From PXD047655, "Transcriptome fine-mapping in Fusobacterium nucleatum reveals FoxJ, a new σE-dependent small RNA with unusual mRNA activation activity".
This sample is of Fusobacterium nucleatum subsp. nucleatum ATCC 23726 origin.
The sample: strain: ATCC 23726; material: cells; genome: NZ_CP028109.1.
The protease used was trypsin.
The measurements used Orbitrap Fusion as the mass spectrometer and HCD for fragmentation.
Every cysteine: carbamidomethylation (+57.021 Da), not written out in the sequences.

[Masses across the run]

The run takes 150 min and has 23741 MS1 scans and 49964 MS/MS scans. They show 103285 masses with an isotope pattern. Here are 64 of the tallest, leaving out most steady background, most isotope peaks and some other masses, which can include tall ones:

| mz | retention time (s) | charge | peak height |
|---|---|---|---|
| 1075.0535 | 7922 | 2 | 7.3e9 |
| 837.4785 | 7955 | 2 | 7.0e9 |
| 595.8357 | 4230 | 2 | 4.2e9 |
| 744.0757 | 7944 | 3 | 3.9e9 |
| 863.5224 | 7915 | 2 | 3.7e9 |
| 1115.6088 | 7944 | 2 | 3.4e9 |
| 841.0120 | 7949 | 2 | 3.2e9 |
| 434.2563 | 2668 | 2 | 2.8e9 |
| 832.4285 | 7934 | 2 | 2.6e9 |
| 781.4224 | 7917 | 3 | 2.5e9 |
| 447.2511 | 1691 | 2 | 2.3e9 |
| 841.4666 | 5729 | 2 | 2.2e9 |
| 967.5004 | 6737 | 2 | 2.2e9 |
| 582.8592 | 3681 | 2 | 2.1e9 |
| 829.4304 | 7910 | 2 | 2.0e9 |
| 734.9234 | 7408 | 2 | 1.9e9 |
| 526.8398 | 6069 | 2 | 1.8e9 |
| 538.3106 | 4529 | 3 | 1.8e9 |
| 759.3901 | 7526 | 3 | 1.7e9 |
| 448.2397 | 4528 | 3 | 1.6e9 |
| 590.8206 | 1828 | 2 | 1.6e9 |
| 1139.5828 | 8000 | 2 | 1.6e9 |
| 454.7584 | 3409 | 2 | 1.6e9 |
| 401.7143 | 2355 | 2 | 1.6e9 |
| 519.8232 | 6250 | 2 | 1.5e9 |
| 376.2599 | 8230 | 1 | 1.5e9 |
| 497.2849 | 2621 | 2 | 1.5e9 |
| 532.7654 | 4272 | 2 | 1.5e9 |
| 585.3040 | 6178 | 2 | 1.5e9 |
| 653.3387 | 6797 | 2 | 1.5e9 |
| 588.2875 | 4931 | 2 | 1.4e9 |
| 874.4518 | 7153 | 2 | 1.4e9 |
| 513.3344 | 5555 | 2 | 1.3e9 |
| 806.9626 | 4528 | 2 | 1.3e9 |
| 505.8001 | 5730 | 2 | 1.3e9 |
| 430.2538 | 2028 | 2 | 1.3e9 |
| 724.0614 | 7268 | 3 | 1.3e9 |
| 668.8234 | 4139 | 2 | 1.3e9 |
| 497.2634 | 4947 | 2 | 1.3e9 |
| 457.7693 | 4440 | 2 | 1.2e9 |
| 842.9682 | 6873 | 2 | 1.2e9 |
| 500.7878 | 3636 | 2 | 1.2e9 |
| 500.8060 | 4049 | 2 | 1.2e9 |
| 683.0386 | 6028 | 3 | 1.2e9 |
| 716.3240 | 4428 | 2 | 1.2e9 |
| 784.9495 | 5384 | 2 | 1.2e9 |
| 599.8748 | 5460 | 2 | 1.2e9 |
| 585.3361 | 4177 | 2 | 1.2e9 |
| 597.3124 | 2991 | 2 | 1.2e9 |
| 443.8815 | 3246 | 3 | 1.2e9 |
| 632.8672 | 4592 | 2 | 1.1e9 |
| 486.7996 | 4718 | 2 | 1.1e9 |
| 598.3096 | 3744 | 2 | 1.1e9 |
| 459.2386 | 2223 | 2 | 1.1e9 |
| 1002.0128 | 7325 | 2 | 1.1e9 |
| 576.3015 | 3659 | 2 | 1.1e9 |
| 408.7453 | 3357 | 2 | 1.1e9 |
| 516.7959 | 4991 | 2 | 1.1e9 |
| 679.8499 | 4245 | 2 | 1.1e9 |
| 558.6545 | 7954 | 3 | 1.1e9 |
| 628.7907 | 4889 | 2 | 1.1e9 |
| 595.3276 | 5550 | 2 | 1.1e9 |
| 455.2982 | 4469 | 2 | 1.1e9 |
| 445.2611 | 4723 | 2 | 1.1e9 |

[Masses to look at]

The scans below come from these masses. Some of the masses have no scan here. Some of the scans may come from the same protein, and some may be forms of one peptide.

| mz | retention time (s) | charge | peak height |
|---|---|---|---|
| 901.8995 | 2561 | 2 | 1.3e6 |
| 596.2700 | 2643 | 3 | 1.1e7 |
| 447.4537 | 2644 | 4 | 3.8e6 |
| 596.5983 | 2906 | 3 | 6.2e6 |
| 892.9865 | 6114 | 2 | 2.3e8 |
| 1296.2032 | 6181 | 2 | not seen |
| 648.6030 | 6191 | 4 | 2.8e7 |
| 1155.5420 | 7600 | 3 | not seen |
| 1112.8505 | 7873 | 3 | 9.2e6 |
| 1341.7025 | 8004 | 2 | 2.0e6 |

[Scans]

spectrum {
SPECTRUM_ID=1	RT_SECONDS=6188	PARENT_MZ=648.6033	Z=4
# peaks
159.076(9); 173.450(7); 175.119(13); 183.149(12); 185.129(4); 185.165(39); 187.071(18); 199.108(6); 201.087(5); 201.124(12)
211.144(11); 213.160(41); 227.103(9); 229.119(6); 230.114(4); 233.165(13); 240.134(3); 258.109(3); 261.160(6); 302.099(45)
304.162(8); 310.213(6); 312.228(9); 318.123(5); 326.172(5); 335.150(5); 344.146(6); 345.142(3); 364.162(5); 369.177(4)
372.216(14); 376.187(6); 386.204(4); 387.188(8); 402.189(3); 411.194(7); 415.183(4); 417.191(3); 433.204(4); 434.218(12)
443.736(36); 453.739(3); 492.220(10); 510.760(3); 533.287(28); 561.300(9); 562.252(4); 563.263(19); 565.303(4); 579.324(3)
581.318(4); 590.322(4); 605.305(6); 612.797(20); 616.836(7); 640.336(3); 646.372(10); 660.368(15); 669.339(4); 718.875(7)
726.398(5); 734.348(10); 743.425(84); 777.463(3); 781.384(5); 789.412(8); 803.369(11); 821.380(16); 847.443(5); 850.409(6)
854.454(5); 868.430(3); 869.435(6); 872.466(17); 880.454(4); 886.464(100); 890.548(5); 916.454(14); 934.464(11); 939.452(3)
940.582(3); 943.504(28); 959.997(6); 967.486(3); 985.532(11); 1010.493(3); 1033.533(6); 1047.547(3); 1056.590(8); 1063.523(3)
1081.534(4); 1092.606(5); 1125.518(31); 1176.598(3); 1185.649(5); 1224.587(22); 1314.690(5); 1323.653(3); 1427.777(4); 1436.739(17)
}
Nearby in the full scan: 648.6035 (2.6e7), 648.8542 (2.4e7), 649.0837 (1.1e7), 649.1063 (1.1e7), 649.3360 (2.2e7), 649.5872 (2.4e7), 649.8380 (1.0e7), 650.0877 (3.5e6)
Fragment ions: 175.119 (y(1) +R) | 335.150 (y(2) +C) | 434.218 (y(3) +V) | 533.287 (y(4) +V) | 646.372 (y(5) +I) | 743.425 (y(6) +P) | 372.216 (y(6)(2+)) | 872.466 (y(7) +E) | 943.504 (y(8) +A) | 1056.590 (y(9) +L) | 213.160 (b(2) +VI) | 312.228 (b(3) +V) | 777.463 (b(7)) | 890.548 (b(8) +I) | 1092.606 (b(10) +SD) | 590.322 (b(11)(2+) +S) | 1436.739 (b(14) +AAD) | 718.875 (b(14)(2+)) | 318.123 (y(2)-NH3) | 417.191 (y(3)-NH3) | 726.398 (y(6)-NH3) | 854.454 (y(7)-H2O) | 581.318 (b(11)-H2O(2+)) | 616.836 (b(12)-H2O(2+)) | 185.165 (a(2)) | 230.114 (internal SAA) | 258.109 (internal AAD) | 310.213 (internal IVP) | 326.172 (internal PDI) | 345.142 (internal DSAA) | 579.324 (internal PRPDI)
Rank 1: VIVPRPDISDSAADVLAEPIVVCR
Posterior probability: 0.99
Further peaks fit a co-eluting peptide: ADDLFIPEHQLESIVPEVKEER (4+, m/z 649.08): 187.071 (b(2)) | 302.099 (b(3)) | 304.162 (y(2)) | 415.183 (b(4)) | 433.204 (y(3)) | 561.300 (y(4)) | 562.252 (b(5)) | 660.368 (y(5)) | 789.412 (y(6)) | 886.464 (y(7)) | 985.532 (y(8)) | 1185.649 (y(10)) | 1314.690 (y(11)) | 1427.777 (y(12))

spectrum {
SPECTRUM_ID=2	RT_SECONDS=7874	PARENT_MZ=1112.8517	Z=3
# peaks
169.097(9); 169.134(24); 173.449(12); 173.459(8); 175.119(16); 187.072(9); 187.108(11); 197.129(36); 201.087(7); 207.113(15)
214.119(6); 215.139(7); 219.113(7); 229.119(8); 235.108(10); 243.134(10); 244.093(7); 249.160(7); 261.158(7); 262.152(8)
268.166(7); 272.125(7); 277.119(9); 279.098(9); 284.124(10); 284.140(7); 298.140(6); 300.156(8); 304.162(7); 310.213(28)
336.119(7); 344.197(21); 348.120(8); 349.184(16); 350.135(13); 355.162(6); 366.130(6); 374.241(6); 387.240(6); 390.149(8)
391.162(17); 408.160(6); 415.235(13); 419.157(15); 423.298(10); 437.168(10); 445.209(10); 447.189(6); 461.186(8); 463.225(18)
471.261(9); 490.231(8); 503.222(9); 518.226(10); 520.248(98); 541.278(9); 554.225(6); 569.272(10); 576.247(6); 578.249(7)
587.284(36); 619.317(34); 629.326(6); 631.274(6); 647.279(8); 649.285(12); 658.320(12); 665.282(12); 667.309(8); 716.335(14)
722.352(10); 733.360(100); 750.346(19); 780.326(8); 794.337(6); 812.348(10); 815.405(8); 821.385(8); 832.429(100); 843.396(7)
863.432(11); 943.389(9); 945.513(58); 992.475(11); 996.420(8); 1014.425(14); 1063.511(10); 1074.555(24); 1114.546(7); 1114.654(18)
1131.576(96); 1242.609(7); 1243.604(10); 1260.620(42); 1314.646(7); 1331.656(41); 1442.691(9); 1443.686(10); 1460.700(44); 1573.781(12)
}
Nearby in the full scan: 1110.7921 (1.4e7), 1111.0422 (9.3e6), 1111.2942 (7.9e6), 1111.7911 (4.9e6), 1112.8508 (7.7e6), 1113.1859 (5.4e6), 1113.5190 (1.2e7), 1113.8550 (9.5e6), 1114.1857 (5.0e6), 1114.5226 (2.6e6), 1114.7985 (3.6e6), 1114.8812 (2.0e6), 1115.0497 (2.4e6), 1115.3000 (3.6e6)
Fragment ions: 175.119 (y(1) +R) | 262.152 (y(2) +S) | 349.184 (y(3) +S) | 463.225 (y(4) +N) | 520.248 (y(5) +G) | 619.317 (y(6) +V) | 733.360 (y(7) +N) | 832.429 (y(8) +V) | 945.513 (y(9) +I) | 1074.555 (y(10) +E) | 1131.576 (y(11) +G) | 1260.620 (y(12) +E) | 1331.656 (y(13) +A) | 1460.700 (y(14) +E) | 1573.781 (y(15) +I) | 235.108 (b(2) +AY) | 350.135 (b(3) +D) | 437.168 (b(4) +S) | 665.282 (b(6) +VE) | 812.348 (b(7) +F) | 943.389 (b(8) +M) | 1014.425 (b(9) +A) | 503.222 (y(5)-NH3) | 716.335 (y(7)-NH3) | 815.405 (y(8)-NH3) | 1114.546 (y(11)-NH3) | 1242.609 (y(12)-H2O) | 1243.604 (y(12)-NH3) | 1442.691 (y(14)-H2O) | 1443.686 (y(14)-NH3) | 419.157 (b(4)-H2O) | 518.226 (b(5)-H2O) | 794.337 (b(7)-H2O) | 996.420 (b(9)-H2O) | 207.113 (a(2)) | 169.097 (internal AP) | 169.134 (internal PV-CO) | 187.072 (internal EG) | 187.108 (internal SV) | 197.129 (internal PV) | 201.087 (internal EA) | 214.119 (internal VN) | 215.139 (internal IE-CO) | 219.113 (internal FA) | 229.119 (internal VE) | 243.134 (internal IE) | 244.093 (internal AGD) | 268.166 (internal APV) | 277.119 (internal EF) | 279.098 (internal YD) | 300.156 (internal GEI) | 336.119 (internal GDY) | 344.197 (internal PVF) | 348.120 (internal YDS-H2O) | 366.130 (internal YDS) | 390.149 (internal EFM-H2O) | 391.162 (internal FAGD) | 408.160 (internal EFM) | 415.235 (internal APVF) | 587.284 (internal PVFAGD)
Rank 1: AYDSVEFMAPVFAGDYIEAEGEIVNVGNSSR
Posterior probability: 0.99

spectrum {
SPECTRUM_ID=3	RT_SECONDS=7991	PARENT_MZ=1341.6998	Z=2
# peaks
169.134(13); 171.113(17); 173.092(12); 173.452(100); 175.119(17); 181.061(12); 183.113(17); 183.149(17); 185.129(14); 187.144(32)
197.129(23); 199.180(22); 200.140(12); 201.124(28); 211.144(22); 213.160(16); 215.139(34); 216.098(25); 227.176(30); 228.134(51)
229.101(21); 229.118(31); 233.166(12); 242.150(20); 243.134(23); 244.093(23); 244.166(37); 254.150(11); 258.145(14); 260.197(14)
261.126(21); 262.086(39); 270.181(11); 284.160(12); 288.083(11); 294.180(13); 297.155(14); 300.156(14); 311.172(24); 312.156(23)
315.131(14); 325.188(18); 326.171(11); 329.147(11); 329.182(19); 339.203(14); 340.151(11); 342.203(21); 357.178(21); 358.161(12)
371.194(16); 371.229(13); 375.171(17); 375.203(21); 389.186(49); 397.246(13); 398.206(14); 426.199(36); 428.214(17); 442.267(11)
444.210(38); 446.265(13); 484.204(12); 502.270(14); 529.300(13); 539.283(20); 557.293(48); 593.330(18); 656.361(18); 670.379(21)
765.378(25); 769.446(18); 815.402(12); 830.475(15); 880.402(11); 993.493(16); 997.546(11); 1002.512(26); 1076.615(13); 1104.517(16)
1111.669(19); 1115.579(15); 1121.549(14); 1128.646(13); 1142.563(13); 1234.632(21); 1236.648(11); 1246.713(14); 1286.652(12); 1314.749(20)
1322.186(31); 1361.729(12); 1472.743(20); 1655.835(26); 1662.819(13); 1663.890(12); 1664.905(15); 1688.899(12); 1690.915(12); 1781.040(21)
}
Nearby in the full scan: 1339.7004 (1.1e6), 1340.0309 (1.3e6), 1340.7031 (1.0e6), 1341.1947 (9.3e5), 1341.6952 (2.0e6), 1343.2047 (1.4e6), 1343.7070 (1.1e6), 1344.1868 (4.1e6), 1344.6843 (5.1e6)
Fragment ions: 294.180 (y(2) +FK) | 593.330 (y(5) +EGL) | 765.378 (y(7) +GD) | 880.402 (y(8) +D) | 993.493 (y(9) +L) | 1121.549 (y(10) +Q) | 1234.632 (y(11) +I) | 261.126 (b(2) +M[Oxidation]L) | 389.186 (b(3) +Q) | 502.270 (b(4) +L) | 1688.899 (b(15)) | 1104.517 (y(10)-NH3) | 197.129 (b(2)-CH4SO) | 325.188 (b(3)-CH4SO)
Rank 1: M[Oxidation]LQLFGDVATELLIQLDGDEGLFK selected as M+1
Posterior probability: 0.90

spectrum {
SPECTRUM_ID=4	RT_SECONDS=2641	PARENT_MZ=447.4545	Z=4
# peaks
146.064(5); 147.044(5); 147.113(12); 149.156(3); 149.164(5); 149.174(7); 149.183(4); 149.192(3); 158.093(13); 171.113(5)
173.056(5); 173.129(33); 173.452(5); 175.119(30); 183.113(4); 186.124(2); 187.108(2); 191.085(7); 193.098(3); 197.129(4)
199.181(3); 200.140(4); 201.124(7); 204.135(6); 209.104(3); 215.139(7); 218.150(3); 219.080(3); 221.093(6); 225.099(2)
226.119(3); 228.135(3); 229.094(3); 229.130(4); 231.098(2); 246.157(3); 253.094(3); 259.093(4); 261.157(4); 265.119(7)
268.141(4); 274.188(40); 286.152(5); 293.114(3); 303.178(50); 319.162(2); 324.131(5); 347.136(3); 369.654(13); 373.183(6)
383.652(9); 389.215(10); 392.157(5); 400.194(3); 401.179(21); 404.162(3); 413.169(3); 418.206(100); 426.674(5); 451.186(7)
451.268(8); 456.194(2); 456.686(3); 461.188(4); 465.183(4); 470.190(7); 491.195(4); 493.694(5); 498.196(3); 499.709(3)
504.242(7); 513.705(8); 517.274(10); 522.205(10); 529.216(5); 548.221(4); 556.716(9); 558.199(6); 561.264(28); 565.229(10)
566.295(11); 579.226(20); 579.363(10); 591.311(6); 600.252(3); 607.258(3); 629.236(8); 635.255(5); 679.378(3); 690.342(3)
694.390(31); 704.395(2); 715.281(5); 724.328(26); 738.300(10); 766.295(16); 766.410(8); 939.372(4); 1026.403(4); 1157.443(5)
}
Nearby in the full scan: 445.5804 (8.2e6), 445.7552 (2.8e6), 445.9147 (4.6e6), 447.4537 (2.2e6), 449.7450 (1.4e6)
Fragment ions: 175.119 (y(1) +R) | 246.157 (y(2) +A) | 303.178 (y(3) +G) | 418.206 (y(4) +D) | 517.274 (y(5) +V) | 219.080 (b(2) +MS) | 558.199 (b(5) +SHD) | 629.236 (b(6) +A) | 766.295 (b(7) +H) | 383.652 (b(7)(2+)) | 465.183 (b(8)(2+) +Y) | 493.694 (b(9)(2+) +G) | 522.205 (b(10)(2+) +G) | 1157.443 (b(11) +N) | 579.226 (b(11)(2+)) | 158.093 (y(1)-NH3) | 229.130 (y(2)-NH3) | 286.152 (y(3)-NH3) | 400.194 (y(4)-H2O) | 401.179 (y(4)-NH3) | 191.085 (a(2)) | 738.300 (a(7)) | 229.094 (internal GGN) | 324.131 (internal HDA) | 392.157 (internal YGGN) | 461.188 (internal HDAH)
Rank 1: MSSHDAHYGGNLVDGAR
Posterior probability: 0.99

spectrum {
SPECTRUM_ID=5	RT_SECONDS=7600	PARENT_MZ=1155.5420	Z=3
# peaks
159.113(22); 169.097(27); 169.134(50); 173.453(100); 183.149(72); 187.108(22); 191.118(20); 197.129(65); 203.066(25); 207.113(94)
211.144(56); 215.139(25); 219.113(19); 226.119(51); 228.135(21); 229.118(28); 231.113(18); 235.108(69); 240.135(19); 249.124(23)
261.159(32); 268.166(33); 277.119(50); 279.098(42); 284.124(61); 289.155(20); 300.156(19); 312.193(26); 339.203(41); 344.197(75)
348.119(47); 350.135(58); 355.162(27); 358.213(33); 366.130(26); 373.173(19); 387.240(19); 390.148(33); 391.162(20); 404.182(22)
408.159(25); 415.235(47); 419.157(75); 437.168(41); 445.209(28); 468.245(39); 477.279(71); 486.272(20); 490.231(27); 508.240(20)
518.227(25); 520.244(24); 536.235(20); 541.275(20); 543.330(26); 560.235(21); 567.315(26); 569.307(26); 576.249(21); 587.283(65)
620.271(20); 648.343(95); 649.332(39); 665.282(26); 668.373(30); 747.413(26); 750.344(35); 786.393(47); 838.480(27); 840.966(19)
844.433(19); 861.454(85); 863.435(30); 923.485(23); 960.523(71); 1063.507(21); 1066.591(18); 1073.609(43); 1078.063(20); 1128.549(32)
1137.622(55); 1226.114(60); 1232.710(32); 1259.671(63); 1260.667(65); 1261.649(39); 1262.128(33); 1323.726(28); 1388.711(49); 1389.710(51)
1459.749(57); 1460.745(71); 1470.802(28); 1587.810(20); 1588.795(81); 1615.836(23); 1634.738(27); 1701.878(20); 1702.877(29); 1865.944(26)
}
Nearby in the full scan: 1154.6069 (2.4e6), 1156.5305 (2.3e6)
Relative to scan 2, the neutral mass is about 128.07 Da heavier. Recurring here: scan 2's b(2), b(3), b(4) and b(6). Moved by the same mass: scan 2's y(11) to 1259.671 (y(12) here), y(12) to 1388.711 (y(13) here), y(13) to 1459.749 (y(14) here), y(14) to 1588.795 (y(15) here), y(15) to 1701.878 (y(16) here).
Fragment ions: 477.279 (y(4)) | 648.343 (y(6) +GN) | 747.413 (y(7) +V) | 861.454 (y(8) +N) | 960.523 (y(9) +V) | 1073.609 (y(10) +I) | 1259.671 (y(12) +GE) | 1388.711 (y(13) +E) | 1459.749 (y(14) +A) | 1588.795 (y(15) +E) | 1701.878 (y(16) +I) | 1226.114 (y(23)(2+)) | 235.108 (b(2) +AY) | 350.135 (b(3) +D) | 437.168 (b(4) +S) | 536.235 (b(5) +V) | 665.282 (b(6) +E) | 844.433 (y(8)-NH3) | 786.393 (y(15)-NH3(2+)) | 419.157 (b(4)-H2O) | 518.227 (b(5)-H2O) | 207.113 (a(2)) | 508.240 (a(5)) | 268.166 (internal APV) | 300.156 (internal GEI) | 344.197 (internal PVF) | 348.119 (internal YDS-H2O) | 366.130 (internal YDS) | 390.148 (internal EFM-H2O) | 391.162 (internal FAGD) | 408.159 (internal EFM) | 415.235 (internal APVF) | 587.283 (internal PVFAGD) | 1260.667 (y(12) M+1) | 1389.710 (y(13) M+1) | 1460.745 (y(14) M+1) | 1702.877 (y(16) M+1)
Rank 1: AYDSVEFMAPVFAGDYIEAEGEIVNVGNSSRK
Posterior probability: 0.90

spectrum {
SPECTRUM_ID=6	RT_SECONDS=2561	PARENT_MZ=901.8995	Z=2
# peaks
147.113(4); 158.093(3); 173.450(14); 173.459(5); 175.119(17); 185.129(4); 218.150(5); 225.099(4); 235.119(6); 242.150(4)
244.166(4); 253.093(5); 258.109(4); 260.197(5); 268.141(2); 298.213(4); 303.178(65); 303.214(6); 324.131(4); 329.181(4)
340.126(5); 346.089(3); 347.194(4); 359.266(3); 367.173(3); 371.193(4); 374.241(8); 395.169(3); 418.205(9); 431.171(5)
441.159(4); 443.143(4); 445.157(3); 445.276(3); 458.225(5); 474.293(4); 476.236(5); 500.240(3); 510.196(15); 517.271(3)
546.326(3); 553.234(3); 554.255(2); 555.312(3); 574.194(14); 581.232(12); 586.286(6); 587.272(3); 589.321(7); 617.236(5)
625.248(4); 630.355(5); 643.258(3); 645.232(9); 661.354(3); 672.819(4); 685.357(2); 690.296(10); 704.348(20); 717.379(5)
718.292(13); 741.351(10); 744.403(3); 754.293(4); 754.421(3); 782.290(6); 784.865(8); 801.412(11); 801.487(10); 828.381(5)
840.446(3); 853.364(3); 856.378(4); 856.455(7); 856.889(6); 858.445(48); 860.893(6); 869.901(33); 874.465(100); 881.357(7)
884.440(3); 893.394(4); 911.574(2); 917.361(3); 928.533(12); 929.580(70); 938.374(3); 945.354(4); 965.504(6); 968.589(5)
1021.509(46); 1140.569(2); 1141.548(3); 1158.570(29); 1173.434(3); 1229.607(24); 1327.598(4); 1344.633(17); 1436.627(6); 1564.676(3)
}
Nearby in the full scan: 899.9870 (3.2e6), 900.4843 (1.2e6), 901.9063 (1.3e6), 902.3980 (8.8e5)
Compared with scan 4, this peptide measures about 16.00 Da heavier. Recurring here: scan 4's y(1), y(3), y(4) and y(5). Moved by the same mass: scan 4's b(5) to 574.194, b(6) to 645.232, b(7) to 782.290, b(11) to 1173.434.
Fragment ions: 175.119 (y(1) +R) | 303.178 (y(3) +GA) | 418.205 (y(4) +D) | 517.271 (y(5) +V) | 630.355 (y(6) +L) | 744.403 (y(7) +N) | 858.445 (y(9) +GG) | 1021.509 (y(10) +Y) | 1158.570 (y(11) +H) | 1229.607 (y(12) +A) | 1344.633 (y(13) +D) | 672.819 (y(13)(2+)) | 741.351 (y(14)(2+) +H) | 784.865 (y(15)(2+) +S) | 828.381 (y(16)(2+) +S) | 574.194 (b(5)) | 645.232 (b(6) +A) | 782.290 (b(7) +H) | 945.354 (b(8) +Y) | 1173.434 (b(11) +GGN) | 158.093 (y(1)-NH3) | 1141.548 (y(11)-NH3) | 1327.598 (y(13)-NH3) | 258.109 (b(3)-CH4SO) | 395.169 (b(4)-CH4SO) | 441.159 (b(4)-H2O) | 510.196 (b(5)-CH4SO) | 581.232 (b(6)-CH4SO) | 718.292 (b(7)-CH4SO) | 881.357 (b(8)-CH4SO) | 938.374 (b(9)-CH4SO) | 1436.627 (b(14)-CH4SO) | 1564.676 (b(16)-CH4SO) | 617.236 (a(6)) | 754.293 (a(7)) | 917.361 (a(8)) | 869.901 (precursor-CH4SO(2+)) | 893.394 (precursor-NH3(2+)) | 324.131 (internal HDA) | 340.126 (internal SHD)
Rank 1: M[Oxidation]SSHDAHYGGNLVDGAR
Posterior probability: 0.99

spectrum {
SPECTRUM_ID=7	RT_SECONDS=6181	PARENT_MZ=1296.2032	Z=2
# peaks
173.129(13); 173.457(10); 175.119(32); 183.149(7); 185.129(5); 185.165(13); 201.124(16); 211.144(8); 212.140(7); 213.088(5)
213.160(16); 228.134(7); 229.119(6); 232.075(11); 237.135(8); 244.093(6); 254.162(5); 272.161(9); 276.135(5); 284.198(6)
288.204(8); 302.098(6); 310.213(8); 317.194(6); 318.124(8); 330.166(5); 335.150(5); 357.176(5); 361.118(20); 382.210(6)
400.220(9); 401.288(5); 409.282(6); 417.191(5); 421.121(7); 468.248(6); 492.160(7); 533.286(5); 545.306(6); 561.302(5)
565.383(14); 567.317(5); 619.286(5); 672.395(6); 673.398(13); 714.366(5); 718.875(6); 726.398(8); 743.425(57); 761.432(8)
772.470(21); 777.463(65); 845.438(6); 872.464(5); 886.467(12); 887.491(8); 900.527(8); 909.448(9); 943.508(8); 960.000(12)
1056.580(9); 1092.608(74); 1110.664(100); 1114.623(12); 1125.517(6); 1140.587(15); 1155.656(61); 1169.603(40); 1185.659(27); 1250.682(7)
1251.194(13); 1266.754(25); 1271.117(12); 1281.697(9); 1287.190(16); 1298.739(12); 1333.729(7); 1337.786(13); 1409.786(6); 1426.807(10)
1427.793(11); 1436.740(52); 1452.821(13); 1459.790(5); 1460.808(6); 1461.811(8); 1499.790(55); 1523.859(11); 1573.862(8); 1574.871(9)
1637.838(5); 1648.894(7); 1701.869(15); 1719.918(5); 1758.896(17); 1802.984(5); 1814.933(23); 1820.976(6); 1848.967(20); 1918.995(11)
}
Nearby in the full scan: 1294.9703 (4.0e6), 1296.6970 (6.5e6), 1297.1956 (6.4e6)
The same neutral mass as scan 1, at another charge and at about the same time. Recurring here: that scan's b(14)(2+), y(1), y(2), y(4), y(6), y(7), y(8) and y(9).
Fragment ions: 175.119 (y(1) +R) | 335.150 (y(2) +C) | 533.286 (y(4) +VV) | 743.425 (y(6) +PI) | 872.464 (y(7) +E) | 943.508 (y(8) +A) | 1056.580 (y(9) +L) | 1155.656 (y(10) +V) | 1499.790 (y(14)) | 1814.933 (y(17) +ISD) | 1140.587 (y(21)(2+)) | 213.160 (b(2) +VI) | 409.282 (b(4) +VP) | 565.383 (b(5) +R) | 777.463 (b(7) +PD) | 1092.608 (b(10) +ISD) | 1250.682 (b(12) +SA) | 1436.740 (b(14) +AD) | 718.875 (b(14)(2+)) | 1648.894 (b(16) +VL) | 1719.918 (b(17) +A) | 1848.967 (b(18) +E) | 318.124 (y(2)-NH3) | 417.191 (y(3)-NH3) | 726.398 (y(6)-NH3) | 185.165 (a(2)) | 1820.976 (a(18)) | 1287.190 (precursor-H2O(2+)) | 183.149 (internal PI-CO) | 185.129 (internal LA) | 211.144 (internal PI) | 213.088 (internal PD) | 229.119 (internal DI) | 254.162 (internal PR) | 284.198 (internal VLA) | 310.213 (internal IVP) | 357.176 (internal AADV)
Rank 1: VIVPRPDISDSAADVLAEPIVVCR
Posterior probability: 0.99
Further peaks fit a co-eluting peptide: SLAQFQNTQFQIANLDVKVEAAR (2+, m/z 1296.18): 201.124 (b(2)) | 272.161 (b(3)) | 317.194 (y(3)) | 400.220 (b(4)) | 545.306 (y(5)) | 673.398 (y(6)) | 772.470 (y(7)) | 887.491 (y(8)) | 1114.623 (y(10)) | 1185.659 (y(11)) | 1298.739 (y(12)) | 1426.807 (y(13)) | 1573.862 (y(14)) | 1802.984 (y(16))

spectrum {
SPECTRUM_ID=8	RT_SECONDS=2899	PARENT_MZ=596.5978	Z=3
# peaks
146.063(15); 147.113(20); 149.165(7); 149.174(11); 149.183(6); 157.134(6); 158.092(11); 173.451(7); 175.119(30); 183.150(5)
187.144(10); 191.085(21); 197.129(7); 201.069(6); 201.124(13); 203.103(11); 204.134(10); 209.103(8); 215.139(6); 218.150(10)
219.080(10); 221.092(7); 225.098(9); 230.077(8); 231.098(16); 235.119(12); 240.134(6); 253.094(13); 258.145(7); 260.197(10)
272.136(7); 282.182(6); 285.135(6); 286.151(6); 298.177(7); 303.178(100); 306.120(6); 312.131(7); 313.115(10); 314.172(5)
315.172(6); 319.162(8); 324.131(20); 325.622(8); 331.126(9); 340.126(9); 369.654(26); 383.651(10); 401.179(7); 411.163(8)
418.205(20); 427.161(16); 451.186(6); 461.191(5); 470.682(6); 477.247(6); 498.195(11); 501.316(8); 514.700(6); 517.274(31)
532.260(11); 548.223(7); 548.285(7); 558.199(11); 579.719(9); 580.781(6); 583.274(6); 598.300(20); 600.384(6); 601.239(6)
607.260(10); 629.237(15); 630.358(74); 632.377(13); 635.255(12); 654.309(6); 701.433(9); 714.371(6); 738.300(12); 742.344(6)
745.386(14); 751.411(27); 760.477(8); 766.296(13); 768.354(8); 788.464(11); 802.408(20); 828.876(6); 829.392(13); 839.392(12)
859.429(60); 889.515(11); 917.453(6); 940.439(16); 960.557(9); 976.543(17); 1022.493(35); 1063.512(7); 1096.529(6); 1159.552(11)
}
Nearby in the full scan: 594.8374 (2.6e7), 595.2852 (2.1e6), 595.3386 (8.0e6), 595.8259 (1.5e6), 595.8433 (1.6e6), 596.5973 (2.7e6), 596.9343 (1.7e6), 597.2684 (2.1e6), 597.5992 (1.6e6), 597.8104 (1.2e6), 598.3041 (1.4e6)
Against scan 4, the neutral mass is about 0.98 Da heavier. Shared peaks include that scan's b(5), b(6), b(7), b(7)(2+), y(1), y(3), y(4) and y(5). Moved by the same mass, divided by the ion's charge: scan 4's b(11)(2+) to 579.719.
Fragment ions: 175.119 (y(1) +R) | 303.178 (y(3) +GA) | 418.205 (y(4) +D) | 517.274 (y(5) +V) | 630.358 (y(6) +L) | 745.386 (y(7) +N[Deamidated]) | 802.408 (y(8) +G) | 859.429 (y(9) +G) | 1022.493 (y(10) +Y) | 1159.552 (y(11) +H) | 828.876 (y(16)(2+)) | 219.080 (b(2) +MS) | 558.199 (b(5) +SHD) | 629.237 (b(6) +A) | 766.296 (b(7) +H) | 383.651 (b(7)(2+)) | 579.719 (b(11)(2+)) | 158.092 (y(1)-NH3) | 286.151 (y(3)-NH3) | 401.179 (y(4)-NH3) | 201.069 (b(2)-H2O) | 306.120 (b(6)-H2O(2+)) | 191.085 (a(2)) | 601.239 (a(6)) | 738.300 (a(7)) | 209.103 (internal AH) | 221.092 (internal YG) | 225.098 (internal SH) | 230.077 (internal GGN[Deamidated]) | 253.094 (internal HD) | 312.131 (internal SSH) | 324.131 (internal HDA) | 340.126 (internal SHD) | 411.163 (internal SHDA) | 427.161 (internal SSHD) | 461.191 (internal HDAH)
Rank 1: MSSHDAHYGGN[Deamidated]LVDGAR
Posterior probability: 0.99

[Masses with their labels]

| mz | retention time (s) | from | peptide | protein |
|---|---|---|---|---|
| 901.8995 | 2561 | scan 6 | M[Oxidation]SSHDAHYGGNLVDGAR | kal |
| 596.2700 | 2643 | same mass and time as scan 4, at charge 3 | MSSHDAHYGGNLVDGAR | kal |
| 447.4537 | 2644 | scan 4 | MSSHDAHYGGNLVDGAR | kal |
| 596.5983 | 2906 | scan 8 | MSSHDAHYGGN[Deamidated]LVDGAR | kal |
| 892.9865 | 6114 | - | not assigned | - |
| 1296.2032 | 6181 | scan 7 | VIVPRPDISDSAADVLAEPIVVCR | kal |
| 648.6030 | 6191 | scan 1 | VIVPRPDISDSAADVLAEPIVVCR | kal |
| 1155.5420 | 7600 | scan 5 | AYDSVEFMAPVFAGDYIEAEGEIVNVGNSSRK | kal |
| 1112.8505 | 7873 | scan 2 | AYDSVEFMAPVFAGDYIEAEGEIVNVGNSSR | kal |
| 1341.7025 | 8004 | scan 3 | M[Oxidation]LQLFGDVATELLIQLDGDEGLFK selected as M+1 | kal |

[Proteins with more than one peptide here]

- Scans 1, 2, 3, 4, 5, 6, 7 and 8: 5 peptides of 3-aminobutyryl-CoA ammonia lyase (kal, Q8RHX1). These scans cover residues 9-81 and 89-112 of its 128 residues.